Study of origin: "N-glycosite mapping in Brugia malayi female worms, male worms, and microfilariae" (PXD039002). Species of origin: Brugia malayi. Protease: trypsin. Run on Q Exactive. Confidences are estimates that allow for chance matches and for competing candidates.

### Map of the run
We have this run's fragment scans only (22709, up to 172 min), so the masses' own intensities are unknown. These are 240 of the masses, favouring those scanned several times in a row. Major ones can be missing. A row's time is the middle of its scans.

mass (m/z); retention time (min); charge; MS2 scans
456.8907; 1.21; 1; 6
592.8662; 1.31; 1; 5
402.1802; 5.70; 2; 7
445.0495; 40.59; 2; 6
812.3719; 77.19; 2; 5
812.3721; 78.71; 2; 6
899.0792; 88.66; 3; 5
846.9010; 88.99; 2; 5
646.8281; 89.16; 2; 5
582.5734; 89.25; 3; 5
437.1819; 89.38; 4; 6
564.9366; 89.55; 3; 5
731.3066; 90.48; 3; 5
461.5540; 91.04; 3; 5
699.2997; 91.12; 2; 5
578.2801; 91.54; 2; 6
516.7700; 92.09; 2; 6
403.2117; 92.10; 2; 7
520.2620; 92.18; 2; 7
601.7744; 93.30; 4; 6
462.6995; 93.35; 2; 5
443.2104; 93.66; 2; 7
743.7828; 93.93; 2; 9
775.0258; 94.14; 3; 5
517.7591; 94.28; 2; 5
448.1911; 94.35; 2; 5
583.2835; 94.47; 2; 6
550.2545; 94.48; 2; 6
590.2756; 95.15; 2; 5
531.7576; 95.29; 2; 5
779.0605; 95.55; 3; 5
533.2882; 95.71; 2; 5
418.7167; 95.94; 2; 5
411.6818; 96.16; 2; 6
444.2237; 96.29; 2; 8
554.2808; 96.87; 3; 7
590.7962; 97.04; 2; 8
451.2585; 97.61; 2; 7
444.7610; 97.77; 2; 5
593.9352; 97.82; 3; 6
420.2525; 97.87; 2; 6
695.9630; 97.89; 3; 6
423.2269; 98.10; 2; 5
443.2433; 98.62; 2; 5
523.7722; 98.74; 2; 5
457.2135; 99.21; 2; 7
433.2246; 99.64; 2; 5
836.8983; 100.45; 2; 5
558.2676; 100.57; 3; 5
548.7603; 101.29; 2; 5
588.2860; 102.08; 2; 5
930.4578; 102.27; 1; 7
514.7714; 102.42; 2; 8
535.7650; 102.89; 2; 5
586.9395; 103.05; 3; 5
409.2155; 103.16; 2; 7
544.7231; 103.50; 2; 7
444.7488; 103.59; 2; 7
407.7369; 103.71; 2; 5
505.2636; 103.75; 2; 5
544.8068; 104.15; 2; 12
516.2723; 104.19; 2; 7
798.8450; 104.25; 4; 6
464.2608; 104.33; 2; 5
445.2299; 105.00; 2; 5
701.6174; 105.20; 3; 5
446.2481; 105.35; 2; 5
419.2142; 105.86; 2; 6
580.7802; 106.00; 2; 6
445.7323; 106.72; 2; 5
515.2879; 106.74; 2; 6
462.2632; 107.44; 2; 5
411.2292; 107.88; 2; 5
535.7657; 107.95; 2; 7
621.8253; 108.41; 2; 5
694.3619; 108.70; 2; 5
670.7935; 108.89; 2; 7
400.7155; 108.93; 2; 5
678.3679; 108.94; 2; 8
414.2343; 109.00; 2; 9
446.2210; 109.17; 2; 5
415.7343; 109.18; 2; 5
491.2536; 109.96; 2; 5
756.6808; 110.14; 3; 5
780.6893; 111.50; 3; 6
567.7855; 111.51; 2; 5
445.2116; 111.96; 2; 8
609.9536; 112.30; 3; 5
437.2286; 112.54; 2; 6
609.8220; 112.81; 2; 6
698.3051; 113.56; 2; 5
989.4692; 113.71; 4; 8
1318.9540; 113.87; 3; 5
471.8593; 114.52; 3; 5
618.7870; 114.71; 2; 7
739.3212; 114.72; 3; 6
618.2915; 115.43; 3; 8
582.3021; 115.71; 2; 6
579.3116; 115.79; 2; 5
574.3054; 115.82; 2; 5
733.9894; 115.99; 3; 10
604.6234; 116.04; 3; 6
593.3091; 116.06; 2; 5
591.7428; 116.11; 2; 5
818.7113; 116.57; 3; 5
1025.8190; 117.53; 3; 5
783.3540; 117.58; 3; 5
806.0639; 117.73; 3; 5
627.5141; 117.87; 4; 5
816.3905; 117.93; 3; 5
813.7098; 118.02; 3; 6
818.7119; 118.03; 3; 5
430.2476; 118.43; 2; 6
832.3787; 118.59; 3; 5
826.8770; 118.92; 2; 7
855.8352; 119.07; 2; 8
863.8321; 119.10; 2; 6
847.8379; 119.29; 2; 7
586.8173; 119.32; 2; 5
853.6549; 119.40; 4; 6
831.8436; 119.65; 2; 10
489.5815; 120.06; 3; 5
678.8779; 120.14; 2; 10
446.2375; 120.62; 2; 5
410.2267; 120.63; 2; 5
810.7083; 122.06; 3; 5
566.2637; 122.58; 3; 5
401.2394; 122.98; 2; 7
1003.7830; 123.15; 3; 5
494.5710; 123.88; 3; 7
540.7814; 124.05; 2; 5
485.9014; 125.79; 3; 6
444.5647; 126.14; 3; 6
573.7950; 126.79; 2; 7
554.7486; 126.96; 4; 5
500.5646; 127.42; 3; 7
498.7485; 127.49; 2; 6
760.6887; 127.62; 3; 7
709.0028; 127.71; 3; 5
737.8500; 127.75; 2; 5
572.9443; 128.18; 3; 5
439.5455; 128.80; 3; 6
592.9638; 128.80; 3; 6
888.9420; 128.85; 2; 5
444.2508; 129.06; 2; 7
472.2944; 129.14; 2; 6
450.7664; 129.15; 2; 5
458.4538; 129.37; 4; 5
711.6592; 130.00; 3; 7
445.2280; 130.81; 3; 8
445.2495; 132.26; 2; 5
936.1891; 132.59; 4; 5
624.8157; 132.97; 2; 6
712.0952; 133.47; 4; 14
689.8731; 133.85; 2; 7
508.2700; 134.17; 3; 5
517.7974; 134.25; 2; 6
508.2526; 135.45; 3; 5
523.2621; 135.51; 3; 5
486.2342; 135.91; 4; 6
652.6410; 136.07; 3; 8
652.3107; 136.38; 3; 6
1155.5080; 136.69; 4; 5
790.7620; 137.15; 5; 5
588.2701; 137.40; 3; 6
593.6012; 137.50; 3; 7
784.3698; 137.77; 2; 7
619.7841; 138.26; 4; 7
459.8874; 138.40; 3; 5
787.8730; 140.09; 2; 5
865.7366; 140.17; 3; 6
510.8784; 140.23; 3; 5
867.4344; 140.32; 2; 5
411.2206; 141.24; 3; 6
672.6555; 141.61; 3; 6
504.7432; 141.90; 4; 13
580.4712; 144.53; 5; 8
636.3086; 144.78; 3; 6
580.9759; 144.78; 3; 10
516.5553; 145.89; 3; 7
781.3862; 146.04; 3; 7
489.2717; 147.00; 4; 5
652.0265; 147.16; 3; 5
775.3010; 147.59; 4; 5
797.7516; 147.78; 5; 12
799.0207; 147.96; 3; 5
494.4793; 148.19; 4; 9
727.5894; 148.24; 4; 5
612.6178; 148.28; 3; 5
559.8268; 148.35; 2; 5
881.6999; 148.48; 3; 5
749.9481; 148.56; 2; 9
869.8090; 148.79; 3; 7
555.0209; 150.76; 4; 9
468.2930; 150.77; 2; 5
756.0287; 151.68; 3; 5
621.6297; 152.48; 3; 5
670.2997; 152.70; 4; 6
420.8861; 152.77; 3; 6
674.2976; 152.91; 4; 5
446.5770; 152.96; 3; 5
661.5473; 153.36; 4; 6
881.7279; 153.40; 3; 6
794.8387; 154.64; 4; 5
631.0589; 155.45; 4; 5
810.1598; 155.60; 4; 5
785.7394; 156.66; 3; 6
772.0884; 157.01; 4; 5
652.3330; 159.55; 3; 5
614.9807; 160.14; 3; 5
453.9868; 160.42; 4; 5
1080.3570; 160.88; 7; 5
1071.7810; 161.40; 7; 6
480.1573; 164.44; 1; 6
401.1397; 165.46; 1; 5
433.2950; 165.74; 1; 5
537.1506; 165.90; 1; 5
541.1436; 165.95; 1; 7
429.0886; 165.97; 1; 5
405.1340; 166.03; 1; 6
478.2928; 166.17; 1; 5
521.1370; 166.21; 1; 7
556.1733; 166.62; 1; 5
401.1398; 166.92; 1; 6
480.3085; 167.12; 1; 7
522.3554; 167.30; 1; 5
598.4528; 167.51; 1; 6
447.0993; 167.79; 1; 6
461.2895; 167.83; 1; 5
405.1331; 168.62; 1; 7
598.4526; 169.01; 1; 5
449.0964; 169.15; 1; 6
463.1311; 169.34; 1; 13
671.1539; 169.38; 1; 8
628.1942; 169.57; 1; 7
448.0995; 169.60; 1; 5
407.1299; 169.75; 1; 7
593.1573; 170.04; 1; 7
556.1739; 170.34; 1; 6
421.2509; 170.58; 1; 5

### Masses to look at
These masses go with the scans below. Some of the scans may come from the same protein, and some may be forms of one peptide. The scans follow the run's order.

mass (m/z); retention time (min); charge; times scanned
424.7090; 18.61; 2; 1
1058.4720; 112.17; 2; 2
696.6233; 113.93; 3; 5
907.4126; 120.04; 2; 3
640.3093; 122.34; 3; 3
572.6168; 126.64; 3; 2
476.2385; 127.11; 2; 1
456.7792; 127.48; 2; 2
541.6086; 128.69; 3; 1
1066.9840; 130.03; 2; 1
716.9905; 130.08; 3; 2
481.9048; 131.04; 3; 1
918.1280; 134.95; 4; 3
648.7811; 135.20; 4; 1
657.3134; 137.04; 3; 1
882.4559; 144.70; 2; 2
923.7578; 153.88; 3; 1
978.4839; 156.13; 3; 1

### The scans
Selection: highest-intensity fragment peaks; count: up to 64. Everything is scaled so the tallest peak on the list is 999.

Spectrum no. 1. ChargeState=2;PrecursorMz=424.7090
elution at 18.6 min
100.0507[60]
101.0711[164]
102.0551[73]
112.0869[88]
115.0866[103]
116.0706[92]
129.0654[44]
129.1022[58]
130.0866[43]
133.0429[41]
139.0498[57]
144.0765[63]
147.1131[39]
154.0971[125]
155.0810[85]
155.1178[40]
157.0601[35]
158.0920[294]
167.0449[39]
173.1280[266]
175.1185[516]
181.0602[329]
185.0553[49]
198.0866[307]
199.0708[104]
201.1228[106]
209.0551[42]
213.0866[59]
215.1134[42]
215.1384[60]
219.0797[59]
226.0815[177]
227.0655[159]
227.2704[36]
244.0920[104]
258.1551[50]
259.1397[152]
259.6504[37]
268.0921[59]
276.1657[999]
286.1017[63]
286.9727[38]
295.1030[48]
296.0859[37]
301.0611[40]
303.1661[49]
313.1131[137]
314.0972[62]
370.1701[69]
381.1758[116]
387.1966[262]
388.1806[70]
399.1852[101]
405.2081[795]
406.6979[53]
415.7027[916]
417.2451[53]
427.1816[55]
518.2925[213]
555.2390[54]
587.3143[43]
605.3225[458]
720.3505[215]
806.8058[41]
Putative peptide: QDSLETR [near certain, 99%]
Source protein: Thrombospondin type 1 domain containing protein (Bm7870, A0A4E9EZP8)
Matched peaks:
| m/z | ion |
|---|---|
| 175.1185 | y1 |
| 276.1657 | y2 |
| 405.2081 | y3 |
| 518.2925 | y4 |
| 259.6504 | y4 2+ |
| 605.3225 | y5 |
| 303.1661 | y5 2+ |
| 720.3505 | y6 |
| 244.0920 | b2 |
| 158.0920 | y1-NH3 |
| 258.1551 | y2-H2O |
| 259.1397 | y2-NH3 |
| 387.1966 | y3-H2O |
| 388.1806 | y3-NH3 |
| 587.3143 | y5-H2O |
| 226.0815 | b2-H2O |
| 227.0655 | b2-NH3 |
| 313.1131 | b3-H2O |
| 314.0972 | b3-NH3 |
| 427.1816 | b4-NH3 |
| 555.2390 | b5-H2O |
| 101.0711 | a1 |
| 415.7027 | prec-H2O 2+ |
| 173.1280 | SL-CO internal |
| 201.1228 | SL internal |
| 102.0551 | immonium E |
| 112.0869 | immonium R-NH3 |

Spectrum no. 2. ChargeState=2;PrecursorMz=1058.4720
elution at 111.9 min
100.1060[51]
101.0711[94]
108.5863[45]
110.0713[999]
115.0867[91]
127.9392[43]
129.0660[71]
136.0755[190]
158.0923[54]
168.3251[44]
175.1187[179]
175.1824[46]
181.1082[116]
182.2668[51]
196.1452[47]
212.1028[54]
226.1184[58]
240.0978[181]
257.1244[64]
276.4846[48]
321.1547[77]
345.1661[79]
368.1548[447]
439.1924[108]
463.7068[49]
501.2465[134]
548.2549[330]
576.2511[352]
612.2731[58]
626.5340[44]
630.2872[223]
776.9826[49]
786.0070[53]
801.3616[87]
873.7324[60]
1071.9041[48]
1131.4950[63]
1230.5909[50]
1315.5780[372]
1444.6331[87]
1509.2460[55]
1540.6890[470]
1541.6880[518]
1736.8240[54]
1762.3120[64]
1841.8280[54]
Putative peptide: (-17.03)-QQQAHPQPSGSELDEYYR [near certain, 99%]
Source protein: Thrombospondin type 1 domain containing protein (Bm7870, A0A4E9EZP8)
Matched peaks:
| m/z | ion |
|---|---|
| 175.1187 | y1 |
| 501.2465 | y3 |
| 630.2872 | y4 |
| 1131.4950 | y9 |
| 1315.5780 | y11 |
| 1540.6890 | y13 |
| 240.0978 | b2 |
| 368.1548 | b3 |
| 439.1924 | b4 |
| 576.2511 | b5 |
| 801.3616 | b7 |
| 158.0923 | y1-NH3 |
| 321.1547 | y2-NH3 |
| 612.2731 | y4-H2O |
| 212.1028 | a2 |
| 548.2549 | a5 |
| 226.1184 | PQ internal |
| 257.1244 | QQ internal |
| 101.0711 | immonium Q |
| 110.0713 | immonium H |
| 136.0755 | immonium Y |
| 1541.6880 | y13 13C |

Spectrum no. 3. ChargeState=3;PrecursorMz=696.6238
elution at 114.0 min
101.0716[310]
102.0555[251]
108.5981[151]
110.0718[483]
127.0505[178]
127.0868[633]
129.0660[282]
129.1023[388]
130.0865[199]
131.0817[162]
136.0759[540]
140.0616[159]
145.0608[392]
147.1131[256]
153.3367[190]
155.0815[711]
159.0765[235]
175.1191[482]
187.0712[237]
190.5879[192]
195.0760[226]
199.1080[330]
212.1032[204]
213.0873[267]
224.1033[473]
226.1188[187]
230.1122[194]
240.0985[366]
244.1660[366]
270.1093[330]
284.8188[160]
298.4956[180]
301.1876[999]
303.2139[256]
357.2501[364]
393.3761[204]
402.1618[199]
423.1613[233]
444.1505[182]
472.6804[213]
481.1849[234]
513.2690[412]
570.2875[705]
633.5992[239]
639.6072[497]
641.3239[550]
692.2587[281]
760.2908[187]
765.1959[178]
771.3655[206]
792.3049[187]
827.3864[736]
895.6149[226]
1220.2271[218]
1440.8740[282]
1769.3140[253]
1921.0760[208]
Putative peptide: unassigned

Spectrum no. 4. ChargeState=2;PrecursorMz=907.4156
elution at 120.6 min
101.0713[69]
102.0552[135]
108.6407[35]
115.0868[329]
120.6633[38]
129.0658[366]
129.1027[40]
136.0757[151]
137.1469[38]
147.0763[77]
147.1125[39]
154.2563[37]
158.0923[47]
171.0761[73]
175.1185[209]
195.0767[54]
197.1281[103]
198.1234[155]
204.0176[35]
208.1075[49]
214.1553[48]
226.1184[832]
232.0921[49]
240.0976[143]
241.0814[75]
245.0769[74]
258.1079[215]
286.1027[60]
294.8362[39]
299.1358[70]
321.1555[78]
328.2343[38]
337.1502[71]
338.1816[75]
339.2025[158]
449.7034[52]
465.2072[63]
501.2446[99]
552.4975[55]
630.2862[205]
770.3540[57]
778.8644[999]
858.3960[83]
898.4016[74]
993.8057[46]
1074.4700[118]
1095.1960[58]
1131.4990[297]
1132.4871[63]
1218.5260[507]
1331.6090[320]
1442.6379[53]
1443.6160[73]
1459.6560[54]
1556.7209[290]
Putative peptide: EQPQLSGSELDEYYR [near certain, 99%]
Source protein: Thrombospondin type 1 domain containing protein (Bm7870, A0A4E9EZP8)
Matched peaks:
| m/z | ion |
|---|---|
| 175.1185 | y1 |
| 338.1816 | y2 |
| 501.2446 | y3 |
| 630.2862 | y4 |
| 858.3960 | y6 |
| 1074.4700 | y8 |
| 1131.4990 | y9 |
| 1218.5260 | y10 |
| 1331.6090 | y11 |
| 1459.6560 | y12 |
| 1556.7209 | y13 |
| 778.8644 | y13 2+ |
| 258.1079 | b2 |
| 158.0923 | y1-NH3 |
| 321.1555 | y2-NH3 |
| 1442.6379 | y12-NH3 |
| 770.3540 | y13-NH3 2+ |
| 240.0976 | b2-H2O |
| 241.0814 | b2-NH3 |
| 337.1502 | b3-H2O |
| 465.2072 | b4-H2O |
| 102.0552 | a1 |
| 898.4016 | prec-H2O 2+ |
| 198.1234 | QP-CO internal |
| 226.1184 | QP internal |
| 232.0921 | SGS internal |
| 245.0769 | DE internal |
| 339.2025 | PQL internal |
| 101.0713 | immonium Q |
| 136.0757 | immonium Y |

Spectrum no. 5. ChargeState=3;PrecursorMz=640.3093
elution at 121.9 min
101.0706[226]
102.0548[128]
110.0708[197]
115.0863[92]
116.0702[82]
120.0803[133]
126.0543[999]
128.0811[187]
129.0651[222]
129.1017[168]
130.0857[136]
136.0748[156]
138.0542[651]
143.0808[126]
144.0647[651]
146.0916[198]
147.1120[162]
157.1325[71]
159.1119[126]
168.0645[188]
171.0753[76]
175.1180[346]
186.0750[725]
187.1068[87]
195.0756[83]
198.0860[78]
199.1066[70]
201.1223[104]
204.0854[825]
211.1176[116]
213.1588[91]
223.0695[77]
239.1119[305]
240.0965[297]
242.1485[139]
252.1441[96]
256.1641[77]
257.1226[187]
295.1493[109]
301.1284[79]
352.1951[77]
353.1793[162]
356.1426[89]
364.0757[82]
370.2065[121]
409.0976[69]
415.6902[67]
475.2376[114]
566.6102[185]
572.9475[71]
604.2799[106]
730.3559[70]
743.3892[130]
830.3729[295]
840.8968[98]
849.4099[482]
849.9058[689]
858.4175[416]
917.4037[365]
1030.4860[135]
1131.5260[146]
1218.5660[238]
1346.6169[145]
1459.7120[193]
Putative peptide: QQLQSTISPEEYHR with O-linked sugar of composition HexNAc1 (+203.079 Da) (unlocalised) [very likely, 90%]
Source protein: Thrombospondin type 1 domain containing protein (Bm7870, A0A4E9EZP8)
Matched peaks:
| m/z | ion |
|---|---|
| 175.1180 | y1 |
| 475.2376 | y3 |
| 604.2799 | y4 |
| 830.3729 | y6 |
| 415.6902 | y6 2+ |
| 917.4037 | y7 |
| 1030.4860 | y8 |
| 1131.5260 | y9 |
| 1218.5660 | y10 |
| 1346.6169 | y11 |
| 1459.7120 | y12 |
| 730.3559 | y12 2+ |
| 257.1226 | b2 |
| 370.2065 | b3 |
| 295.1493 | y2-NH3 |
| 239.1119 | b2-H2O |
| 240.0965 | b2-NH3 |
| 352.1951 | b3-H2O |
| 353.1793 | b3-NH3 |
| 101.0706 | a1 |
| 138.0542 | oxonium HexNAc fragment |
| 144.0647 | oxonium HexNAc fragment |
| 168.0645 | oxonium HexNAc-2H2O |
| 186.0750 | oxonium HexNAc-H2O |
| 204.0854 | oxonium HexNAc |
| 858.4175 | Y0 2+ |
| 201.1223 | IS internal |
| 242.1485 | QL internal |
| 301.1284 | YH internal |
| 356.1426 | PEE internal |
| 102.0548 | immonium E |
| 110.0708 | immonium H |
| 136.0748 | immonium Y |

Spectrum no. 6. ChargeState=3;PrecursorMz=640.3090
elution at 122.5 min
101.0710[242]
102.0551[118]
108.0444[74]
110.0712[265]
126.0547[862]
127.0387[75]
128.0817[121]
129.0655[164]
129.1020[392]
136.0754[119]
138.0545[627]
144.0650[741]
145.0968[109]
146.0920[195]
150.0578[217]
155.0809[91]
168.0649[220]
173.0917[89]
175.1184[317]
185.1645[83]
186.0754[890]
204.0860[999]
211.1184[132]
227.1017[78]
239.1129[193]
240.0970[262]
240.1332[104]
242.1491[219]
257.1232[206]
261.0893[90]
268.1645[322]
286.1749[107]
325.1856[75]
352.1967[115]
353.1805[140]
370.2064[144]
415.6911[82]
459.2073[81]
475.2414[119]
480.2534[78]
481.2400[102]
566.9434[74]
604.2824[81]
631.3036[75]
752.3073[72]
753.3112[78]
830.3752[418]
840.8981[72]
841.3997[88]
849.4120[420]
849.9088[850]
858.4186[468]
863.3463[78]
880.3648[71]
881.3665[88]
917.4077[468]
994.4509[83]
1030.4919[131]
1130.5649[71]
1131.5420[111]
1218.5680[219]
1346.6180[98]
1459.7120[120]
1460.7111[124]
Putative peptide: QQLQSTISPEEYHR with O-linked sugar of composition HexNAc1 (+203.079 Da); the site is not settled [very likely, 90%]
Source protein: Thrombospondin type 1 domain containing protein (Bm7870, A0A4E9EZP8)
Matched peaks:
| m/z | ion |
|---|---|
| 175.1184 | y1 |
| 475.2414 | y3 |
| 604.2824 | y4 |
| 830.3752 | y6 |
| 415.6911 | y6 2+ |
| 917.4077 | y7 |
| 459.2073 | y7 2+ |
| 1030.4919 | y8 |
| 1131.5420 | y9 |
| 1218.5680 | y10 |
| 1346.6180 | y11 |
| 1459.7120 | y12 |
| 257.1232 | b2 |
| 370.2064 | b3 |
| 239.1129 | b2-H2O |
| 240.0970 | b2-NH3 |
| 352.1967 | b3-H2O |
| 353.1805 | b3-NH3 |
| 480.2534 | b4-H2O |
| 481.2400 | b4-NH3 |
| 101.0710 | a1 |
| 138.0545 | oxonium HexNAc fragment |
| 144.0650 | oxonium HexNAc fragment |
| 168.0649 | oxonium HexNAc-2H2O |
| 186.0754 | oxonium HexNAc-H2O |
| 204.0860 | oxonium HexNAc |
| 858.4186 | Y0 2+ |
| 227.1017 | PE internal |
| 242.1491 | QL internal |
| 102.0551 | immonium E |
| 110.0712 | immonium H |
| 136.0754 | immonium Y |
| 1460.7111 | y12 13C |

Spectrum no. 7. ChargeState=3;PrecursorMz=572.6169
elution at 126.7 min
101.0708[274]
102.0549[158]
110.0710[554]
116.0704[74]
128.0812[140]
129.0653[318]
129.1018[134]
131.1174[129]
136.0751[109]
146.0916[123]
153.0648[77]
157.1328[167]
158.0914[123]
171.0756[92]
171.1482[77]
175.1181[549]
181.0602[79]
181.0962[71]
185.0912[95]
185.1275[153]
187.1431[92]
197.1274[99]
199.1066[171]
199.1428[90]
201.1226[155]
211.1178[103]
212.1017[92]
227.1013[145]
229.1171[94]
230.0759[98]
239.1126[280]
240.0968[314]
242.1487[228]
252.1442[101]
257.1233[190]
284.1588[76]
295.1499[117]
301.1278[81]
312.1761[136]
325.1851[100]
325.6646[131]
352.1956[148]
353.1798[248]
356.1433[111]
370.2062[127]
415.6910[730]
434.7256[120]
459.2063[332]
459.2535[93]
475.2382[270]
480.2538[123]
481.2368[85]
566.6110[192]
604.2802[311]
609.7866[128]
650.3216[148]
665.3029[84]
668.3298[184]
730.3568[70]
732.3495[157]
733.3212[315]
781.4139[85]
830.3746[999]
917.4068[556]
Putative peptide: QQLQSTISPEEYHR [near certain, 99%]
Source protein: Thrombospondin type 1 domain containing protein (Bm7870, A0A4E9EZP8)
Matched peaks:
| m/z | ion |
|---|---|
| 175.1181 | y1 |
| 312.1761 | y2 |
| 475.2382 | y3 |
| 604.2802 | y4 |
| 733.3212 | y5 |
| 830.3746 | y6 |
| 415.6910 | y6 2+ |
| 917.4068 | y7 |
| 459.2063 | y7 2+ |
| 609.7866 | y10 2+ |
| 730.3568 | y12 2+ |
| 257.1233 | b2 |
| 370.2062 | b3 |
| 158.0914 | y1-NH3 |
| 295.1499 | y2-NH3 |
| 665.3029 | y11-NH3 2+ |
| 239.1126 | b2-H2O |
| 240.0968 | b2-NH3 |
| 352.1956 | b3-H2O |
| 353.1798 | b3-NH3 |
| 480.2538 | b4-H2O |
| 481.2368 | b4-NH3 |
| 668.3298 | b6-H2O |
| 781.4139 | b7-H2O |
| 101.0708 | a1 |
| 566.6110 | prec-H2O 3+ |
| 185.0912 | SP internal |
| 199.1066 | PE-CO internal |
| 201.1226 | IS internal |
| 227.1013 | PE internal |
| 242.1487 | QL internal |
| 301.1278 | YH internal |
| 356.1433 | PEE internal |
| 102.0549 | immonium E |
| 110.0710 | immonium H |
| 136.0751 | immonium Y |

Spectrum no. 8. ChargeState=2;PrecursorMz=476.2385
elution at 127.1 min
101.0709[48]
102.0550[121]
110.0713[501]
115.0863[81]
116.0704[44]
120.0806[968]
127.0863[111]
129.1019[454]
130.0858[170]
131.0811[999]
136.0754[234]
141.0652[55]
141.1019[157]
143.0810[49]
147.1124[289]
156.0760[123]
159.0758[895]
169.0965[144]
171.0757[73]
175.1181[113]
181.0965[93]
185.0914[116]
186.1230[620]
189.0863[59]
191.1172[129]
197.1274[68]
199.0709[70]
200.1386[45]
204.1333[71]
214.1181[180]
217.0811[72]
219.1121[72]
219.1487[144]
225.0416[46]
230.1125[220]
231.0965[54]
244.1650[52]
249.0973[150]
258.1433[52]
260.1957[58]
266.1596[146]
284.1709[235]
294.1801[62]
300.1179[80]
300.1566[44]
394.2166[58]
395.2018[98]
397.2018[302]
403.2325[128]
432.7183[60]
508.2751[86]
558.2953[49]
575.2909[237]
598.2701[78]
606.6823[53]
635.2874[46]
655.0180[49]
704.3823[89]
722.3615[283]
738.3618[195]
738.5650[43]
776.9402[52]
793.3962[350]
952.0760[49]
Putative peptide: SAAFYQHK [near certain, 99%]
Source protein: Large ribosomal subunit protein uL13 (bma-rpl-16, A0A0I9N7Q5)
Matched peaks:
| m/z | ion |
|---|---|
| 147.1124 | y1 |
| 284.1709 | y2 |
| 575.2909 | y4 |
| 722.3615 | y5 |
| 793.3962 | y6 |
| 397.2018 | y6 2+ |
| 432.7183 | y7 2+ |
| 159.0758 | b2 |
| 230.1125 | b3 |
| 129.1019 | y1-H2O |
| 130.0858 | y1-NH3 |
| 266.1596 | y2-H2O |
| 394.2166 | y3-H2O |
| 395.2018 | y3-NH3 |
| 141.0652 | b2-H2O |
| 131.0811 | a2 |
| 115.0863 | AA-CO internal |
| 143.0810 | AA internal |
| 191.1172 | AF-CO internal |
| 219.1121 | AF internal |
| 101.0709 | immonium Q |
| 110.0713 | immonium H |
| 120.0806 | immonium F |
| 136.0754 | immonium Y |

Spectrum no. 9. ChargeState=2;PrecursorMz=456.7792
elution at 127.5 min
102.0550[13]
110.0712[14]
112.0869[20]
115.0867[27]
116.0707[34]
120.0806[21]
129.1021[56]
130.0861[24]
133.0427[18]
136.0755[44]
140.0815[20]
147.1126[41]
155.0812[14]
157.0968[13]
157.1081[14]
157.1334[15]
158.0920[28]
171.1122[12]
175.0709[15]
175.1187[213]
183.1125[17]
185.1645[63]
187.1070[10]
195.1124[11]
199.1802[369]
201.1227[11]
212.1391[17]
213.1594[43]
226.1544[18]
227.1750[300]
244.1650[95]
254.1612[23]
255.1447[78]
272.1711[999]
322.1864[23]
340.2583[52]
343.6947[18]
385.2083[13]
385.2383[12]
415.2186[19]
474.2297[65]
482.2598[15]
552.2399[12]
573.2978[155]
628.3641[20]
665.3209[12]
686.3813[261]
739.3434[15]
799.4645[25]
Putative peptide: LLIVSDPR [near certain, 99%]
Source protein: Small ribosomal subunit protein uS2 (Bm1_41245, A8Q2H5)
Matched peaks:
| m/z | ion |
|---|---|
| 175.1187 | y1 |
| 272.1711 | y2 |
| 474.2297 | y4 |
| 573.2978 | y5 |
| 686.3813 | y6 |
| 343.6947 | y6 2+ |
| 799.4645 | y7 |
| 227.1750 | b2 |
| 340.2583 | b3 |
| 157.1081 | y1-H2O |
| 158.0920 | y1-NH3 |
| 254.1612 | y2-H2O |
| 255.1447 | y2-NH3 |
| 199.1802 | a2 |
| 185.1645 | IV-CO internal |
| 187.1070 | VS internal |
| 213.1594 | IV internal |
| 415.2186 | IVSD internal |
| 112.0869 | immonium R-NH3 |

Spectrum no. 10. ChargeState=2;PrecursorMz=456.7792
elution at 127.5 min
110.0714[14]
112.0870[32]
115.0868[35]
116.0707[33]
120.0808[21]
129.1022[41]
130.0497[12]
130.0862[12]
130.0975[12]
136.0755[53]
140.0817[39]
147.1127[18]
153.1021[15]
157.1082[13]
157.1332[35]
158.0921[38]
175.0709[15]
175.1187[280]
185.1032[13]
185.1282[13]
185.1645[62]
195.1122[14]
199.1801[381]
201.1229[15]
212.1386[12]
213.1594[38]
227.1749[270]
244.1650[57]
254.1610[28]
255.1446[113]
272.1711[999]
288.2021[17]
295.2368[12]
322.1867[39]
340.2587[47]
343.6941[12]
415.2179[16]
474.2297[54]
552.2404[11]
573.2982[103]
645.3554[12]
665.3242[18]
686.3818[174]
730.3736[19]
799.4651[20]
The same precursor as scan 9 and at about the same time. Shared peaks include that scan's b3, y1, y2, y4, y5, y6, y6 2+ and y7.
Putative peptide: LLIVSDPR [near certain, 99%]
Source protein: Small ribosomal subunit protein uS2 (Bm1_41245, A8Q2H5)
Matched peaks:
| m/z | ion |
|---|---|
| 175.1187 | y1 |
| 272.1711 | y2 |
| 474.2297 | y4 |
| 573.2982 | y5 |
| 686.3818 | y6 |
| 343.6941 | y6 2+ |
| 799.4651 | y7 |
| 227.1749 | b2 |
| 340.2587 | b3 |
| 157.1082 | y1-H2O |
| 158.0921 | y1-NH3 |
| 254.1610 | y2-H2O |
| 255.1446 | y2-NH3 |
| 199.1801 | a2 |
| 185.1645 | IV-CO internal |
| 213.1594 | IV internal |
| 415.2179 | IVSD internal |
| 112.0870 | immonium R-NH3 |

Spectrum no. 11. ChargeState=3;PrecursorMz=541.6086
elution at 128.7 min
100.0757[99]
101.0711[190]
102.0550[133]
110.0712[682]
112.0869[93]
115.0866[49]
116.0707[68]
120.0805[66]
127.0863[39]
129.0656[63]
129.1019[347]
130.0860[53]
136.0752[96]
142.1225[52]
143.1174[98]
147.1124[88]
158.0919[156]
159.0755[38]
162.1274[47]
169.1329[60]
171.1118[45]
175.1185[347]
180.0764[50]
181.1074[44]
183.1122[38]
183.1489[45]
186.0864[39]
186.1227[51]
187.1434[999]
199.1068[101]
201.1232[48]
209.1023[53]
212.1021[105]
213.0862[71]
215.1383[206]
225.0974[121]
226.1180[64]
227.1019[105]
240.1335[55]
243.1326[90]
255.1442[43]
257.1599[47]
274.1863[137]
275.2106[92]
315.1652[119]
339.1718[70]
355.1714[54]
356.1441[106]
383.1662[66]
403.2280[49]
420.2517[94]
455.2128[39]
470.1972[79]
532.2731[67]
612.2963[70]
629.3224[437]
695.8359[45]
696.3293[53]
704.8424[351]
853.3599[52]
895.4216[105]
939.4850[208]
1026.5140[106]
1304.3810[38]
Putative peptide: TLSSAHSPNVPEEVR [near certain, 99%]
Source protein: PPM-type phosphatase domain-containing protein (Bma-fem-2, A0A4E9F1P8)
Matched peaks:
| m/z | ion |
|---|---|
| 175.1185 | y1 |
| 274.1863 | y2 |
| 403.2280 | y3 |
| 532.2731 | y4 |
| 629.3224 | y5 |
| 315.1652 | y5 2+ |
| 939.4850 | y8 |
| 1026.5140 | y9 |
| 704.8424 | y13 2+ |
| 215.1383 | b2 |
| 895.4216 | b9 |
| 158.0919 | y1-NH3 |
| 257.1599 | y2-NH3 |
| 612.2963 | y5-NH3 |
| 695.8359 | y13-H2O 2+ |
| 696.3293 | y13-NH3 2+ |
| 187.1434 | a2 |
| 159.0755 | SA internal |
| 181.1074 | AH-CO internal |
| 183.1122 | LS-H2O internal |
| 199.1068 | PE-CO internal |
| 201.1232 | LS internal |
| 209.1023 | AH internal |
| 212.1021 | PN internal |
| 225.0974 | HS internal |
| 227.1019 | PE internal |
| 356.1441 | PEE internal |
| 383.1662 | SSAH internal |
| 455.2128 | VPEE internal |
| 102.0550 | immonium E |
| 110.0712 | immonium H |
| 112.0869 | immonium R-NH3 |

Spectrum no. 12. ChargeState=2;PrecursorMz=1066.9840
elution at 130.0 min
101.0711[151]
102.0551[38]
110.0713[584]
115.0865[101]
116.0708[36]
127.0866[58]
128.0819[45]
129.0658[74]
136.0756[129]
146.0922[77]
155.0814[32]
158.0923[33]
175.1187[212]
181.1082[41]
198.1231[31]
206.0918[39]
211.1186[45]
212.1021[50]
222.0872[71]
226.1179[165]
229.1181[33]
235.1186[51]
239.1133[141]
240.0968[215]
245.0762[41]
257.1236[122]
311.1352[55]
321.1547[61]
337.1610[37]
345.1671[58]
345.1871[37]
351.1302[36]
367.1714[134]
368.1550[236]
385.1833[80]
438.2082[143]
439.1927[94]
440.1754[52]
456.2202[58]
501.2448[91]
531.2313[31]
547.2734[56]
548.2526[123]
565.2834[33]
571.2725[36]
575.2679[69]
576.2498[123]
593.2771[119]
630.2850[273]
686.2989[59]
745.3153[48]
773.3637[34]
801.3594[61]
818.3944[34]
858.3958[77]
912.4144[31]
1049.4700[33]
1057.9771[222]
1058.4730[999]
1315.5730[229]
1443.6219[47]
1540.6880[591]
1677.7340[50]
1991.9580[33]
Relative to scan 2, this peptide measures about 17.02 Da heavier. The peaks in common include that scan's y1, y3, y4, y11 and y13. Moved by the same mass: that scan's b2 to 257.1236, b3 to 385.1833, b4 to 456.2202, b5 to 593.2771, b7 to 818.3944.
Putative peptide: QQQAHPQPSGSELDEYYR [near certain, 99%]
Source protein: Thrombospondin type 1 domain containing protein (Bm7870, A0A4E9EZP8)
Matched peaks:
| m/z | ion |
|---|---|
| 175.1187 | y1 |
| 501.2448 | y3 |
| 630.2850 | y4 |
| 745.3153 | y5 |
| 858.3958 | y6 |
| 1315.5730 | y11 |
| 1443.6219 | y12 |
| 1540.6880 | y13 |
| 1677.7340 | y14 |
| 257.1236 | b2 |
| 385.1833 | b3 |
| 456.2202 | b4 |
| 593.2771 | b5 |
| 818.3944 | b7 |
| 158.0923 | y1-NH3 |
| 321.1547 | y2-NH3 |
| 239.1133 | b2-H2O |
| 240.0968 | b2-NH3 |
| 367.1714 | b3-H2O |
| 368.1550 | b3-NH3 |
| 438.2082 | b4-H2O |
| 439.1927 | b4-NH3 |
| 575.2679 | b5-H2O |
| 576.2498 | b5-NH3 |
| 801.3594 | b7-NH3 |
| 101.0711 | a1 |
| 565.2834 | a5 |
| 1057.9771 | prec-H2O 2+ |
| 1058.4730 | prec-NH3 2+ |
| 198.1231 | PQ-CO internal |
| 226.1179 | PQ internal |
| 229.1181 | LD internal |
| 235.1186 | HP internal |
| 245.0762 | DE internal |
| 337.1610 | QAH internal |
| 571.2725 | PSGSEL internal |
| 102.0551 | immonium E |
| 110.0713 | immonium H |
| 136.0756 | immonium Y |

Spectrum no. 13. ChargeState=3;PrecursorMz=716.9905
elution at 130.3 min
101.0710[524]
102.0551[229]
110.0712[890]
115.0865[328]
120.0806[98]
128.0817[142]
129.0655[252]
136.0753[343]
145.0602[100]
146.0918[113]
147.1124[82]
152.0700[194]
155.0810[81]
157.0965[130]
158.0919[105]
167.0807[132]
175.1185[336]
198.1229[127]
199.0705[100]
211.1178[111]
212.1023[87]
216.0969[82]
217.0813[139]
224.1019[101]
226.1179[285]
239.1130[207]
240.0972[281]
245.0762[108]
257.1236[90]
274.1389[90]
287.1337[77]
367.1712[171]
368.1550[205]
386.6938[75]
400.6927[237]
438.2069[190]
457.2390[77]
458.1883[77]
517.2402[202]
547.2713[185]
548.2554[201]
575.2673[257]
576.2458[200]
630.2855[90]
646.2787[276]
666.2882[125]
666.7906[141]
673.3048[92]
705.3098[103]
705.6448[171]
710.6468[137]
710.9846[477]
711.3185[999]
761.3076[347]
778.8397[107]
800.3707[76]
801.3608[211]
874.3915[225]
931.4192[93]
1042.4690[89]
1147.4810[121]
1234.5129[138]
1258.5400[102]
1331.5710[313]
Putative peptide: none found

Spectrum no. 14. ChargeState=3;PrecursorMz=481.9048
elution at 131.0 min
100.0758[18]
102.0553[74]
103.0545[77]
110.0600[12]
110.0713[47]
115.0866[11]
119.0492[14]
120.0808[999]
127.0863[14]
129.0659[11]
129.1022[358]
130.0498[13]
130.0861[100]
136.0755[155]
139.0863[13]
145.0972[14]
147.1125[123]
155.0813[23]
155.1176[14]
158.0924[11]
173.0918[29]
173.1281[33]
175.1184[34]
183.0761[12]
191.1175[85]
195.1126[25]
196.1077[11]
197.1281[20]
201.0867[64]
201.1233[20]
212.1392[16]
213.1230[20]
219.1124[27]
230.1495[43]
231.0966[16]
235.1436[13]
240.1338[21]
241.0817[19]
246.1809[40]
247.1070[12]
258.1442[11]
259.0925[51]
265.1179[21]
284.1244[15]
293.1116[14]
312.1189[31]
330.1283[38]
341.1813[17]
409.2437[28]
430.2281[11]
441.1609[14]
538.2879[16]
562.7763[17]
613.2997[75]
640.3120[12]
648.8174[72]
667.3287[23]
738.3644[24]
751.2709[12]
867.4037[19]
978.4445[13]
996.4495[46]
Putative peptide: FATKEEAEEYVK [near certain, 99%]
Source protein: ribonuclease H (Bm4580, A0A0H5RZT3)
Matched peaks:
| m/z | ion |
|---|---|
| 147.1125 | y1 |
| 246.1809 | y2 |
| 409.2437 | y3 |
| 538.2879 | y4 |
| 667.3287 | y5 |
| 738.3644 | y6 |
| 867.4037 | y7 |
| 996.4495 | y8 |
| 562.7763 | y9 2+ |
| 613.2997 | y10 2+ |
| 648.8174 | y11 2+ |
| 219.1124 | b2 |
| 129.1022 | y1-H2O |
| 130.0861 | y1-NH3 |
| 978.4445 | y8-H2O |
| 191.1175 | a2 |
| 145.0972 | AT-CO internal |
| 155.0813 | AT-H2O internal |
| 173.0918 | AT internal |
| 183.0761 | EA-H2O internal |
| 201.0867 | EA internal |
| 212.1392 | TK-H2O internal |
| 230.1495 | TK internal |
| 231.0966 | EE-CO internal |
| 240.1338 | KE-H2O internal |
| 241.0817 | EE-H2O internal |
| 258.1442 | KE internal |
| 259.0925 | EE internal |
| 265.1179 | EY-CO internal |
| 293.1116 | EY internal |
| 312.1189 | EEA-H2O internal |
| 330.1283 | EEA internal |
| 430.2281 | ATKE internal |
| 102.0553 | immonium E |
| 120.0808 | immonium F |
| 136.0755 | immonium Y |

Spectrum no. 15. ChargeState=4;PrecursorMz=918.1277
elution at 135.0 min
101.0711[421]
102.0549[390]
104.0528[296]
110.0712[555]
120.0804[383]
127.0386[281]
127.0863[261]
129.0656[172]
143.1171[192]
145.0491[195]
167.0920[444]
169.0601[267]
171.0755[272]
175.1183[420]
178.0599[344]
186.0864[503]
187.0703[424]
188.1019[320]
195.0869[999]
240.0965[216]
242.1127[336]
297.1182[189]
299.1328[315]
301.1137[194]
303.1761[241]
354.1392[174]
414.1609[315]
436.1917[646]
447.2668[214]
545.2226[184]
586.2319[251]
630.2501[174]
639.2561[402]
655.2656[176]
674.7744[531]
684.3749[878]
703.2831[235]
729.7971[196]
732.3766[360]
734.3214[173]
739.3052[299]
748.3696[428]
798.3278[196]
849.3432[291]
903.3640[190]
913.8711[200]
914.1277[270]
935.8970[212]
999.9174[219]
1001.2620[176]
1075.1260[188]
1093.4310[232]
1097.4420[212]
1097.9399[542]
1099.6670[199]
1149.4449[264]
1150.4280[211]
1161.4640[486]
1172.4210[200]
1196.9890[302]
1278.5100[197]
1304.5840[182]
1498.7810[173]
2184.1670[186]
Putative peptide: unknown

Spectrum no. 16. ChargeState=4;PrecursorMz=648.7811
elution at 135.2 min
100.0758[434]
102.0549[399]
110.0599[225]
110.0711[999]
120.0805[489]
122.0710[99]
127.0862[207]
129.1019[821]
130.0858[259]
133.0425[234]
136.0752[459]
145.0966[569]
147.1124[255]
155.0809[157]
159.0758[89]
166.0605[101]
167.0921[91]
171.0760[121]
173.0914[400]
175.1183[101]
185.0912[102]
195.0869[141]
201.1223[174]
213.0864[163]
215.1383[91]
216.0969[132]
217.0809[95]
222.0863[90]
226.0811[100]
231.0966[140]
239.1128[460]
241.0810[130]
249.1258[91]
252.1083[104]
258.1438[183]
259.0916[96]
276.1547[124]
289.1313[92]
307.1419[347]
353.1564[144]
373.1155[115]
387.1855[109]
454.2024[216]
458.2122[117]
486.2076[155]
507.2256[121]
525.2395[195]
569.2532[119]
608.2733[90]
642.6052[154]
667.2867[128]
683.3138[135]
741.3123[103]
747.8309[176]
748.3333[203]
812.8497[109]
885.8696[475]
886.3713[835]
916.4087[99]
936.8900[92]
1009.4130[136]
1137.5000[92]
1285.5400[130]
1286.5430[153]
Putative peptide: THNTATDNNEEEVKETENMEEK [near certain, 99%]
Source protein: ribonuclease H (Bm4580, A0A0H5RZT3)
Matched peaks:
| m/z | ion |
|---|---|
| 147.1124 | y1 |
| 276.1547 | y2 |
| 1009.4130 | y8 |
| 1137.5000 | y9 |
| 569.2532 | y9 2+ |
| 683.3138 | y11 2+ |
| 747.8309 | y12 2+ |
| 239.1128 | b2 |
| 353.1564 | b3 |
| 454.2024 | b4 |
| 525.2395 | b5 |
| 741.3123 | b7 |
| 129.1019 | y1-H2O |
| 130.0858 | y1-NH3 |
| 258.1438 | y2-H2O |
| 387.1855 | y3-H2O |
| 507.2256 | b5-H2O |
| 608.2733 | b6-H2O |
| 102.0549 | immonium E |
| 110.0711 | immonium H |
| 748.3333 | y12 2+ 13C |

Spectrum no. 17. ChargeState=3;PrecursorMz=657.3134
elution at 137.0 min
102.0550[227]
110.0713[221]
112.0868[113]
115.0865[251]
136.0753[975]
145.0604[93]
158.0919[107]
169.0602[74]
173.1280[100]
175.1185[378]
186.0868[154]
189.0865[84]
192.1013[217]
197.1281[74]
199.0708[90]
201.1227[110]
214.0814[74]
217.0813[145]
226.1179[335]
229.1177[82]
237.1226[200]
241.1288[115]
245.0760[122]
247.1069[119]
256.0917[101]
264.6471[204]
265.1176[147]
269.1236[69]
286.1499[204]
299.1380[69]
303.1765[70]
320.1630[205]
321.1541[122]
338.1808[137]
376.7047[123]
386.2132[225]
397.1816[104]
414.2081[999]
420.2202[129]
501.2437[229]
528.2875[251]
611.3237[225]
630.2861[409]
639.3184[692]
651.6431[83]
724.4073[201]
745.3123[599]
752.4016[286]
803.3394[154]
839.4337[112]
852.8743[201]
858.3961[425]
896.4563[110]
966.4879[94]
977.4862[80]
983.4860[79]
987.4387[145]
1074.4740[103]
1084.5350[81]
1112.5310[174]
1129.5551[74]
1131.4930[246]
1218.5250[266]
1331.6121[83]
Compared with scan 4, this peptide measures about 156.10 Da heavier. Shared peaks include that scan's y2, y3, y4, y6, y8, y9, y10 and y11. Moved by the same mass: that scan's b2 to 414.2081 (b3 here).
Putative peptide: REQPQLSGSELDEYYR [near certain, 99%]
Source protein: Thrombospondin type 1 domain containing protein (Bm7870, A0A4E9EZP8)
Matched peaks:
| m/z | ion |
|---|---|
| 175.1185 | y1 |
| 338.1808 | y2 |
| 501.2437 | y3 |
| 630.2861 | y4 |
| 745.3123 | y5 |
| 858.3961 | y6 |
| 987.4387 | y7 |
| 1074.4740 | y8 |
| 1131.4930 | y9 |
| 1218.5250 | y10 |
| 1331.6121 | y11 |
| 286.1499 | b2 |
| 414.2081 | b3 |
| 639.3184 | b5 |
| 320.1630 | b5 2+ |
| 752.4016 | b6 |
| 376.7047 | b6 2+ |
| 839.4337 | b7 |
| 420.2202 | b7 2+ |
| 896.4563 | b8 |
| 983.4860 | b9 |
| 1112.5310 | b10 |
| 158.0919 | y1-NH3 |
| 321.1541 | y2-NH3 |
| 269.1236 | b2-NH3 |
| 397.1816 | b3-NH3 |
| 386.2132 | a3 |
| 611.3237 | a5 |
| 724.4073 | a6 |
| 1084.5350 | a10 |
| 145.0604 | SG internal |
| 173.1280 | LS-CO internal |
| 189.0865 | SE-CO internal |
| 199.0708 | SE-H2O internal |
| 201.1227 | LS internal |
| 217.0813 | SE internal |
| 226.1179 | QP internal |
| 229.1177 | LD internal |
| 245.0760 | DE internal |
| 102.0550 | immonium E |
| 112.0868 | immonium R-NH3 |
| 136.0753 | immonium Y |

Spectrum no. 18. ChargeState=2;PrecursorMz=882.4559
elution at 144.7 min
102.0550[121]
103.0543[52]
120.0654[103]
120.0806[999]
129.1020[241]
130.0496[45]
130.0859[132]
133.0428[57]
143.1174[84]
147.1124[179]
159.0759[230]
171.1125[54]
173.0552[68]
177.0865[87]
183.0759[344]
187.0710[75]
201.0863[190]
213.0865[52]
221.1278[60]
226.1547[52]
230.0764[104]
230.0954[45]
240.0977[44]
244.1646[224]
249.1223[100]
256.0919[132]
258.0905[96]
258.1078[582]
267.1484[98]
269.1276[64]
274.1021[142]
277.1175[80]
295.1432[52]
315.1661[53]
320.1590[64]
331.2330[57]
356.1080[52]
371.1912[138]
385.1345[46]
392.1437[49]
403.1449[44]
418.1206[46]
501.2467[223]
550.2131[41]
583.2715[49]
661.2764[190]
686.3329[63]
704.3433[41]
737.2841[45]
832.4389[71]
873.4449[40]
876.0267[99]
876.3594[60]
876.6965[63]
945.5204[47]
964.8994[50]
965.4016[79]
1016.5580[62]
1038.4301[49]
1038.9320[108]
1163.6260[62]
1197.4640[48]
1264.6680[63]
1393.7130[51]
Putative peptide: (+42.01)-SAGLETFALKEEDAIK [near certain, 99%]
Source protein: Small ribosomal subunit protein uS2 (Bm1_41245, A8Q2H5)
Matched peaks:
| m/z | ion |
|---|---|
| 147.1124 | y1 |
| 331.2330 | y3 |
| 704.3433 | y6 |
| 832.4389 | y7 |
| 945.5204 | y8 |
| 1016.5580 | y9 |
| 1163.6260 | y10 |
| 1264.6680 | y11 |
| 1393.7130 | y12 |
| 130.0496 | b1 |
| 201.0863 | b2 |
| 258.1078 | b3 |
| 371.1912 | b4 |
| 129.1020 | y1-H2O |
| 130.0859 | y1-NH3 |
| 686.3329 | y6-H2O |
| 183.0759 | b2-H2O |
| 240.0977 | b3-H2O |
| 583.2715 | b6-H2O |
| 102.0550 | a1 |
| 873.4449 | prec-H2O 2+ |
| 143.1174 | GL-CO internal |
| 159.0759 | DA-CO internal |
| 171.1125 | GL internal |
| 187.0710 | DA internal |
| 221.1278 | TF-CO internal |
| 249.1223 | TF internal |
| 320.1590 | TFA internal |
| 120.0806 | immonium F |

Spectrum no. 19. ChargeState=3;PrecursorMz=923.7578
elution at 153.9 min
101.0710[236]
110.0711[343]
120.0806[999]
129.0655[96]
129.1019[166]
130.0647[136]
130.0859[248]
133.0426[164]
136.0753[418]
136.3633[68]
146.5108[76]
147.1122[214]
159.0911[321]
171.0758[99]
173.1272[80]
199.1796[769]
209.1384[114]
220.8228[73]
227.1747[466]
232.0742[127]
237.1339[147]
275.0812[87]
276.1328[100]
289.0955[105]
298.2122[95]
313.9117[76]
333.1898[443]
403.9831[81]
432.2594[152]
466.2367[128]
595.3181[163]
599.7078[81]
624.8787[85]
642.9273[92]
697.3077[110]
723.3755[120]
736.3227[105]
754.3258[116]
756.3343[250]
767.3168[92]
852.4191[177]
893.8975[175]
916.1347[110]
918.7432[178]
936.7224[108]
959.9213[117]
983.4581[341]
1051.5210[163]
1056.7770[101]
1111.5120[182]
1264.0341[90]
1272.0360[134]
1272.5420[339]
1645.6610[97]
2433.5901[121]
Putative peptide: LLAC(+57.02)QTHVGAANC(+57.02)DFQMEQYVWK [near certain, 99%]
Source protein: Small ribosomal subunit protein uS2 (Bm1_41245, A8Q2H5)
Matched peaks:
| m/z | ion |
|---|---|
| 147.1122 | y1 |
| 333.1898 | y2 |
| 432.2594 | y3 |
| 595.3181 | y4 |
| 723.3755 | y5 |
| 852.4191 | y6 |
| 983.4581 | y7 |
| 1111.5120 | y8 |
| 767.3168 | y11 2+ |
| 1272.0360 | y21 2+ |
| 227.1747 | b2 |
| 298.2122 | b3 |
| 1051.5210 | b10 |
| 756.3343 | b14 2+ |
| 893.8975 | b16 2+ |
| 129.1019 | y1-H2O |
| 130.0859 | y1-NH3 |
| 199.1796 | a2 |
| 129.0655 | GA internal |
| 209.1384 | HV-CO internal |
| 232.0742 | AC(+57.02) internal |
| 237.1339 | HV internal |
| 275.0812 | NC(+57.02) internal |
| 276.1328 | FQ internal |
| 289.0955 | C(+57.02)Q internal |
| 466.2367 | QTHV internal |
| 101.0710 | immonium Q |
| 110.0711 | immonium H |
| 120.0806 | immonium F |
| 133.0426 | immonium C(cam) |
| 136.0753 | immonium Y |
| 159.0911 | immonium W |
| 1272.5420 | y21 2+ 13C |

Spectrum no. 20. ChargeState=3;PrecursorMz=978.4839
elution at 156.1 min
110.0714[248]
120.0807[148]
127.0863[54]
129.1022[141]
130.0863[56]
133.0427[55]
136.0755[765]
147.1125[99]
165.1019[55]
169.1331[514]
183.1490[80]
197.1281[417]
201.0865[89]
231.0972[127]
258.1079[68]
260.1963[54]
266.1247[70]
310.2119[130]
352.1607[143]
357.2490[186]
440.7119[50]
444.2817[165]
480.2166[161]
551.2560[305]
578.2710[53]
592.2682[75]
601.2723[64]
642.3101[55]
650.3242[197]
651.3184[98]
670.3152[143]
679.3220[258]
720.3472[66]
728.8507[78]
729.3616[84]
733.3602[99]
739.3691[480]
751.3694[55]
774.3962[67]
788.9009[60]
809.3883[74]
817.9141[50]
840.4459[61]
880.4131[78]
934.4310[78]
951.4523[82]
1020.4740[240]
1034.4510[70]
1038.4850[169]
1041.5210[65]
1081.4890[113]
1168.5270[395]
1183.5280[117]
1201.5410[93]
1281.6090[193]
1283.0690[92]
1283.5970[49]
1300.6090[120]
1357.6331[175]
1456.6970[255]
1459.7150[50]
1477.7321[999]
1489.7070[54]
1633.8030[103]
Putative peptide: VDHQAVTEASYVGVPVISFC(+57.02)NTDSPLK [near certain, 99%]
Source protein: Small ribosomal subunit protein uS2 (Bm1_41245, A8Q2H5)
Matched peaks:
| m/z | ion |
|---|---|
| 147.1125 | y1 |
| 260.1963 | y2 |
| 357.2490 | y3 |
| 444.2817 | y4 |
| 774.3962 | y7 |
| 934.4310 | y8 |
| 1081.4890 | y9 |
| 1168.5270 | y10 |
| 1281.6090 | y11 |
| 1477.7321 | y13 |
| 739.3691 | y13 2+ |
| 788.9009 | y14 2+ |
| 1633.8030 | y15 |
| 352.1607 | b3 |
| 480.2166 | b4 |
| 551.2560 | b5 |
| 650.3242 | b6 |
| 751.3694 | b7 |
| 880.4131 | b8 |
| 440.7119 | b8 2+ |
| 951.4523 | b9 |
| 1038.4850 | b10 |
| 1201.5410 | b11 |
| 601.2723 | b11 2+ |
| 1300.6090 | b12 |
| 1357.6331 | b13 |
| 679.3220 | b13 2+ |
| 1456.6970 | b14 |
| 728.8507 | b14 2+ |
| 129.1022 | y1-H2O |
| 130.0863 | y1-NH3 |
| 1459.7150 | y13-H2O |
| 733.3602 | b7-H2O |
| 1020.4740 | b10-H2O |
| 1183.5280 | b11-H2O |
| 592.2682 | b11-H2O 2+ |
| 1283.5970 | b12-NH3 |
| 670.3152 | b13-H2O 2+ |
| 720.3472 | b14-NH3 2+ |
| 817.9141 | b16-H2O 2+ |
| 169.1331 | VP-CO internal |
| 197.1281 | VP internal |
| 201.0865 | EA internal |
| 231.0972 | TE internal |
| 266.1247 | HQ internal |
| 310.2119 | PVI internal |
| 110.0714 | immonium H |
| 120.0807 | immonium F |
| 133.0427 | immonium C(cam) |
| 136.0755 | immonium Y |

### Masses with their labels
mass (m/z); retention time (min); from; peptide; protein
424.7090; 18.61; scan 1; QDSLETR; Thrombospondin type 1 domain containing protein (A0A4E9EZP8)
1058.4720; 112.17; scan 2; (-17.03)-QQQAHPQPSGSELDEYYR; Thrombospondin type 1 domain containing protein (A0A4E9EZP8)
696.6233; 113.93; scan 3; unknown; -
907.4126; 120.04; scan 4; EQPQLSGSELDEYYR; Thrombospondin type 1 domain containing protein (A0A4E9EZP8)
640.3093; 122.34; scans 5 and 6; QQLQSTISPEEYHR plus O-linked sugar of composition HexNAc1 (+203.079 Da), site not determined; Thrombospondin type 1 domain containing protein (A0A4E9EZP8)
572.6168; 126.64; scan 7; QQLQSTISPEEYHR; Thrombospondin type 1 domain containing protein (A0A4E9EZP8)
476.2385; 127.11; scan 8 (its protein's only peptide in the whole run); SAAFYQHK; bma-rpl-16 (rests on one peptide)
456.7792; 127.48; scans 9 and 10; LLIVSDPR; Bm1_41245
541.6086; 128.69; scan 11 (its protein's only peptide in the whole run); TLSSAHSPNVPEEVR; Bma-fem-2 (rests on one peptide)
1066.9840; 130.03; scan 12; QQQAHPQPSGSELDEYYR; Thrombospondin type 1 domain containing protein (A0A4E9EZP8)
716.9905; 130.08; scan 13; unknown; -
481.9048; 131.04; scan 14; FATKEEAEEYVK; ribonuclease H (A0A0H5RZT3)
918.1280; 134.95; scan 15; unknown; -
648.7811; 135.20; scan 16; THNTATDNNEEEVKETENMEEK; ribonuclease H (A0A0H5RZT3)
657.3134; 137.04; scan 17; REQPQLSGSELDEYYR; Thrombospondin type 1 domain containing protein (A0A4E9EZP8)
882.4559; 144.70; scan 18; (+42.01)-SAGLETFALKEEDAIK; Bm1_41245
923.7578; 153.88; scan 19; LLAC(+57.02)QTHVGAANC(+57.02)DFQMEQYVWK; Bm1_41245
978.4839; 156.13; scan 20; VDHQAVTEASYVGVPVISFC(+57.02)NTDSPLK; Bm1_41245

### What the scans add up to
- Scans 1, 2, 4, 5, 6, 7, 12 and 17: 5 peptides of Thrombospondin type 1 domain containing protein (Bm7870, A0A4E9EZP8). These scans cover residues 699-716, 883-896, 995-1010 and 1021-1027 of its 1112 residues.
- Scans 9, 10, 18, 19 and 20: 4 peptides of Small ribosomal subunit protein uS2 (Bm1_41245, A8Q2H5). These scans cover residues 2-40 and 121-155 of its 301 residues.
- Scans 14 and 16: 2 peptides of ribonuclease H (Bm4580, A0A0H5RZT3). These scans cover residues 39-50 and 128-149 of its 234 residues.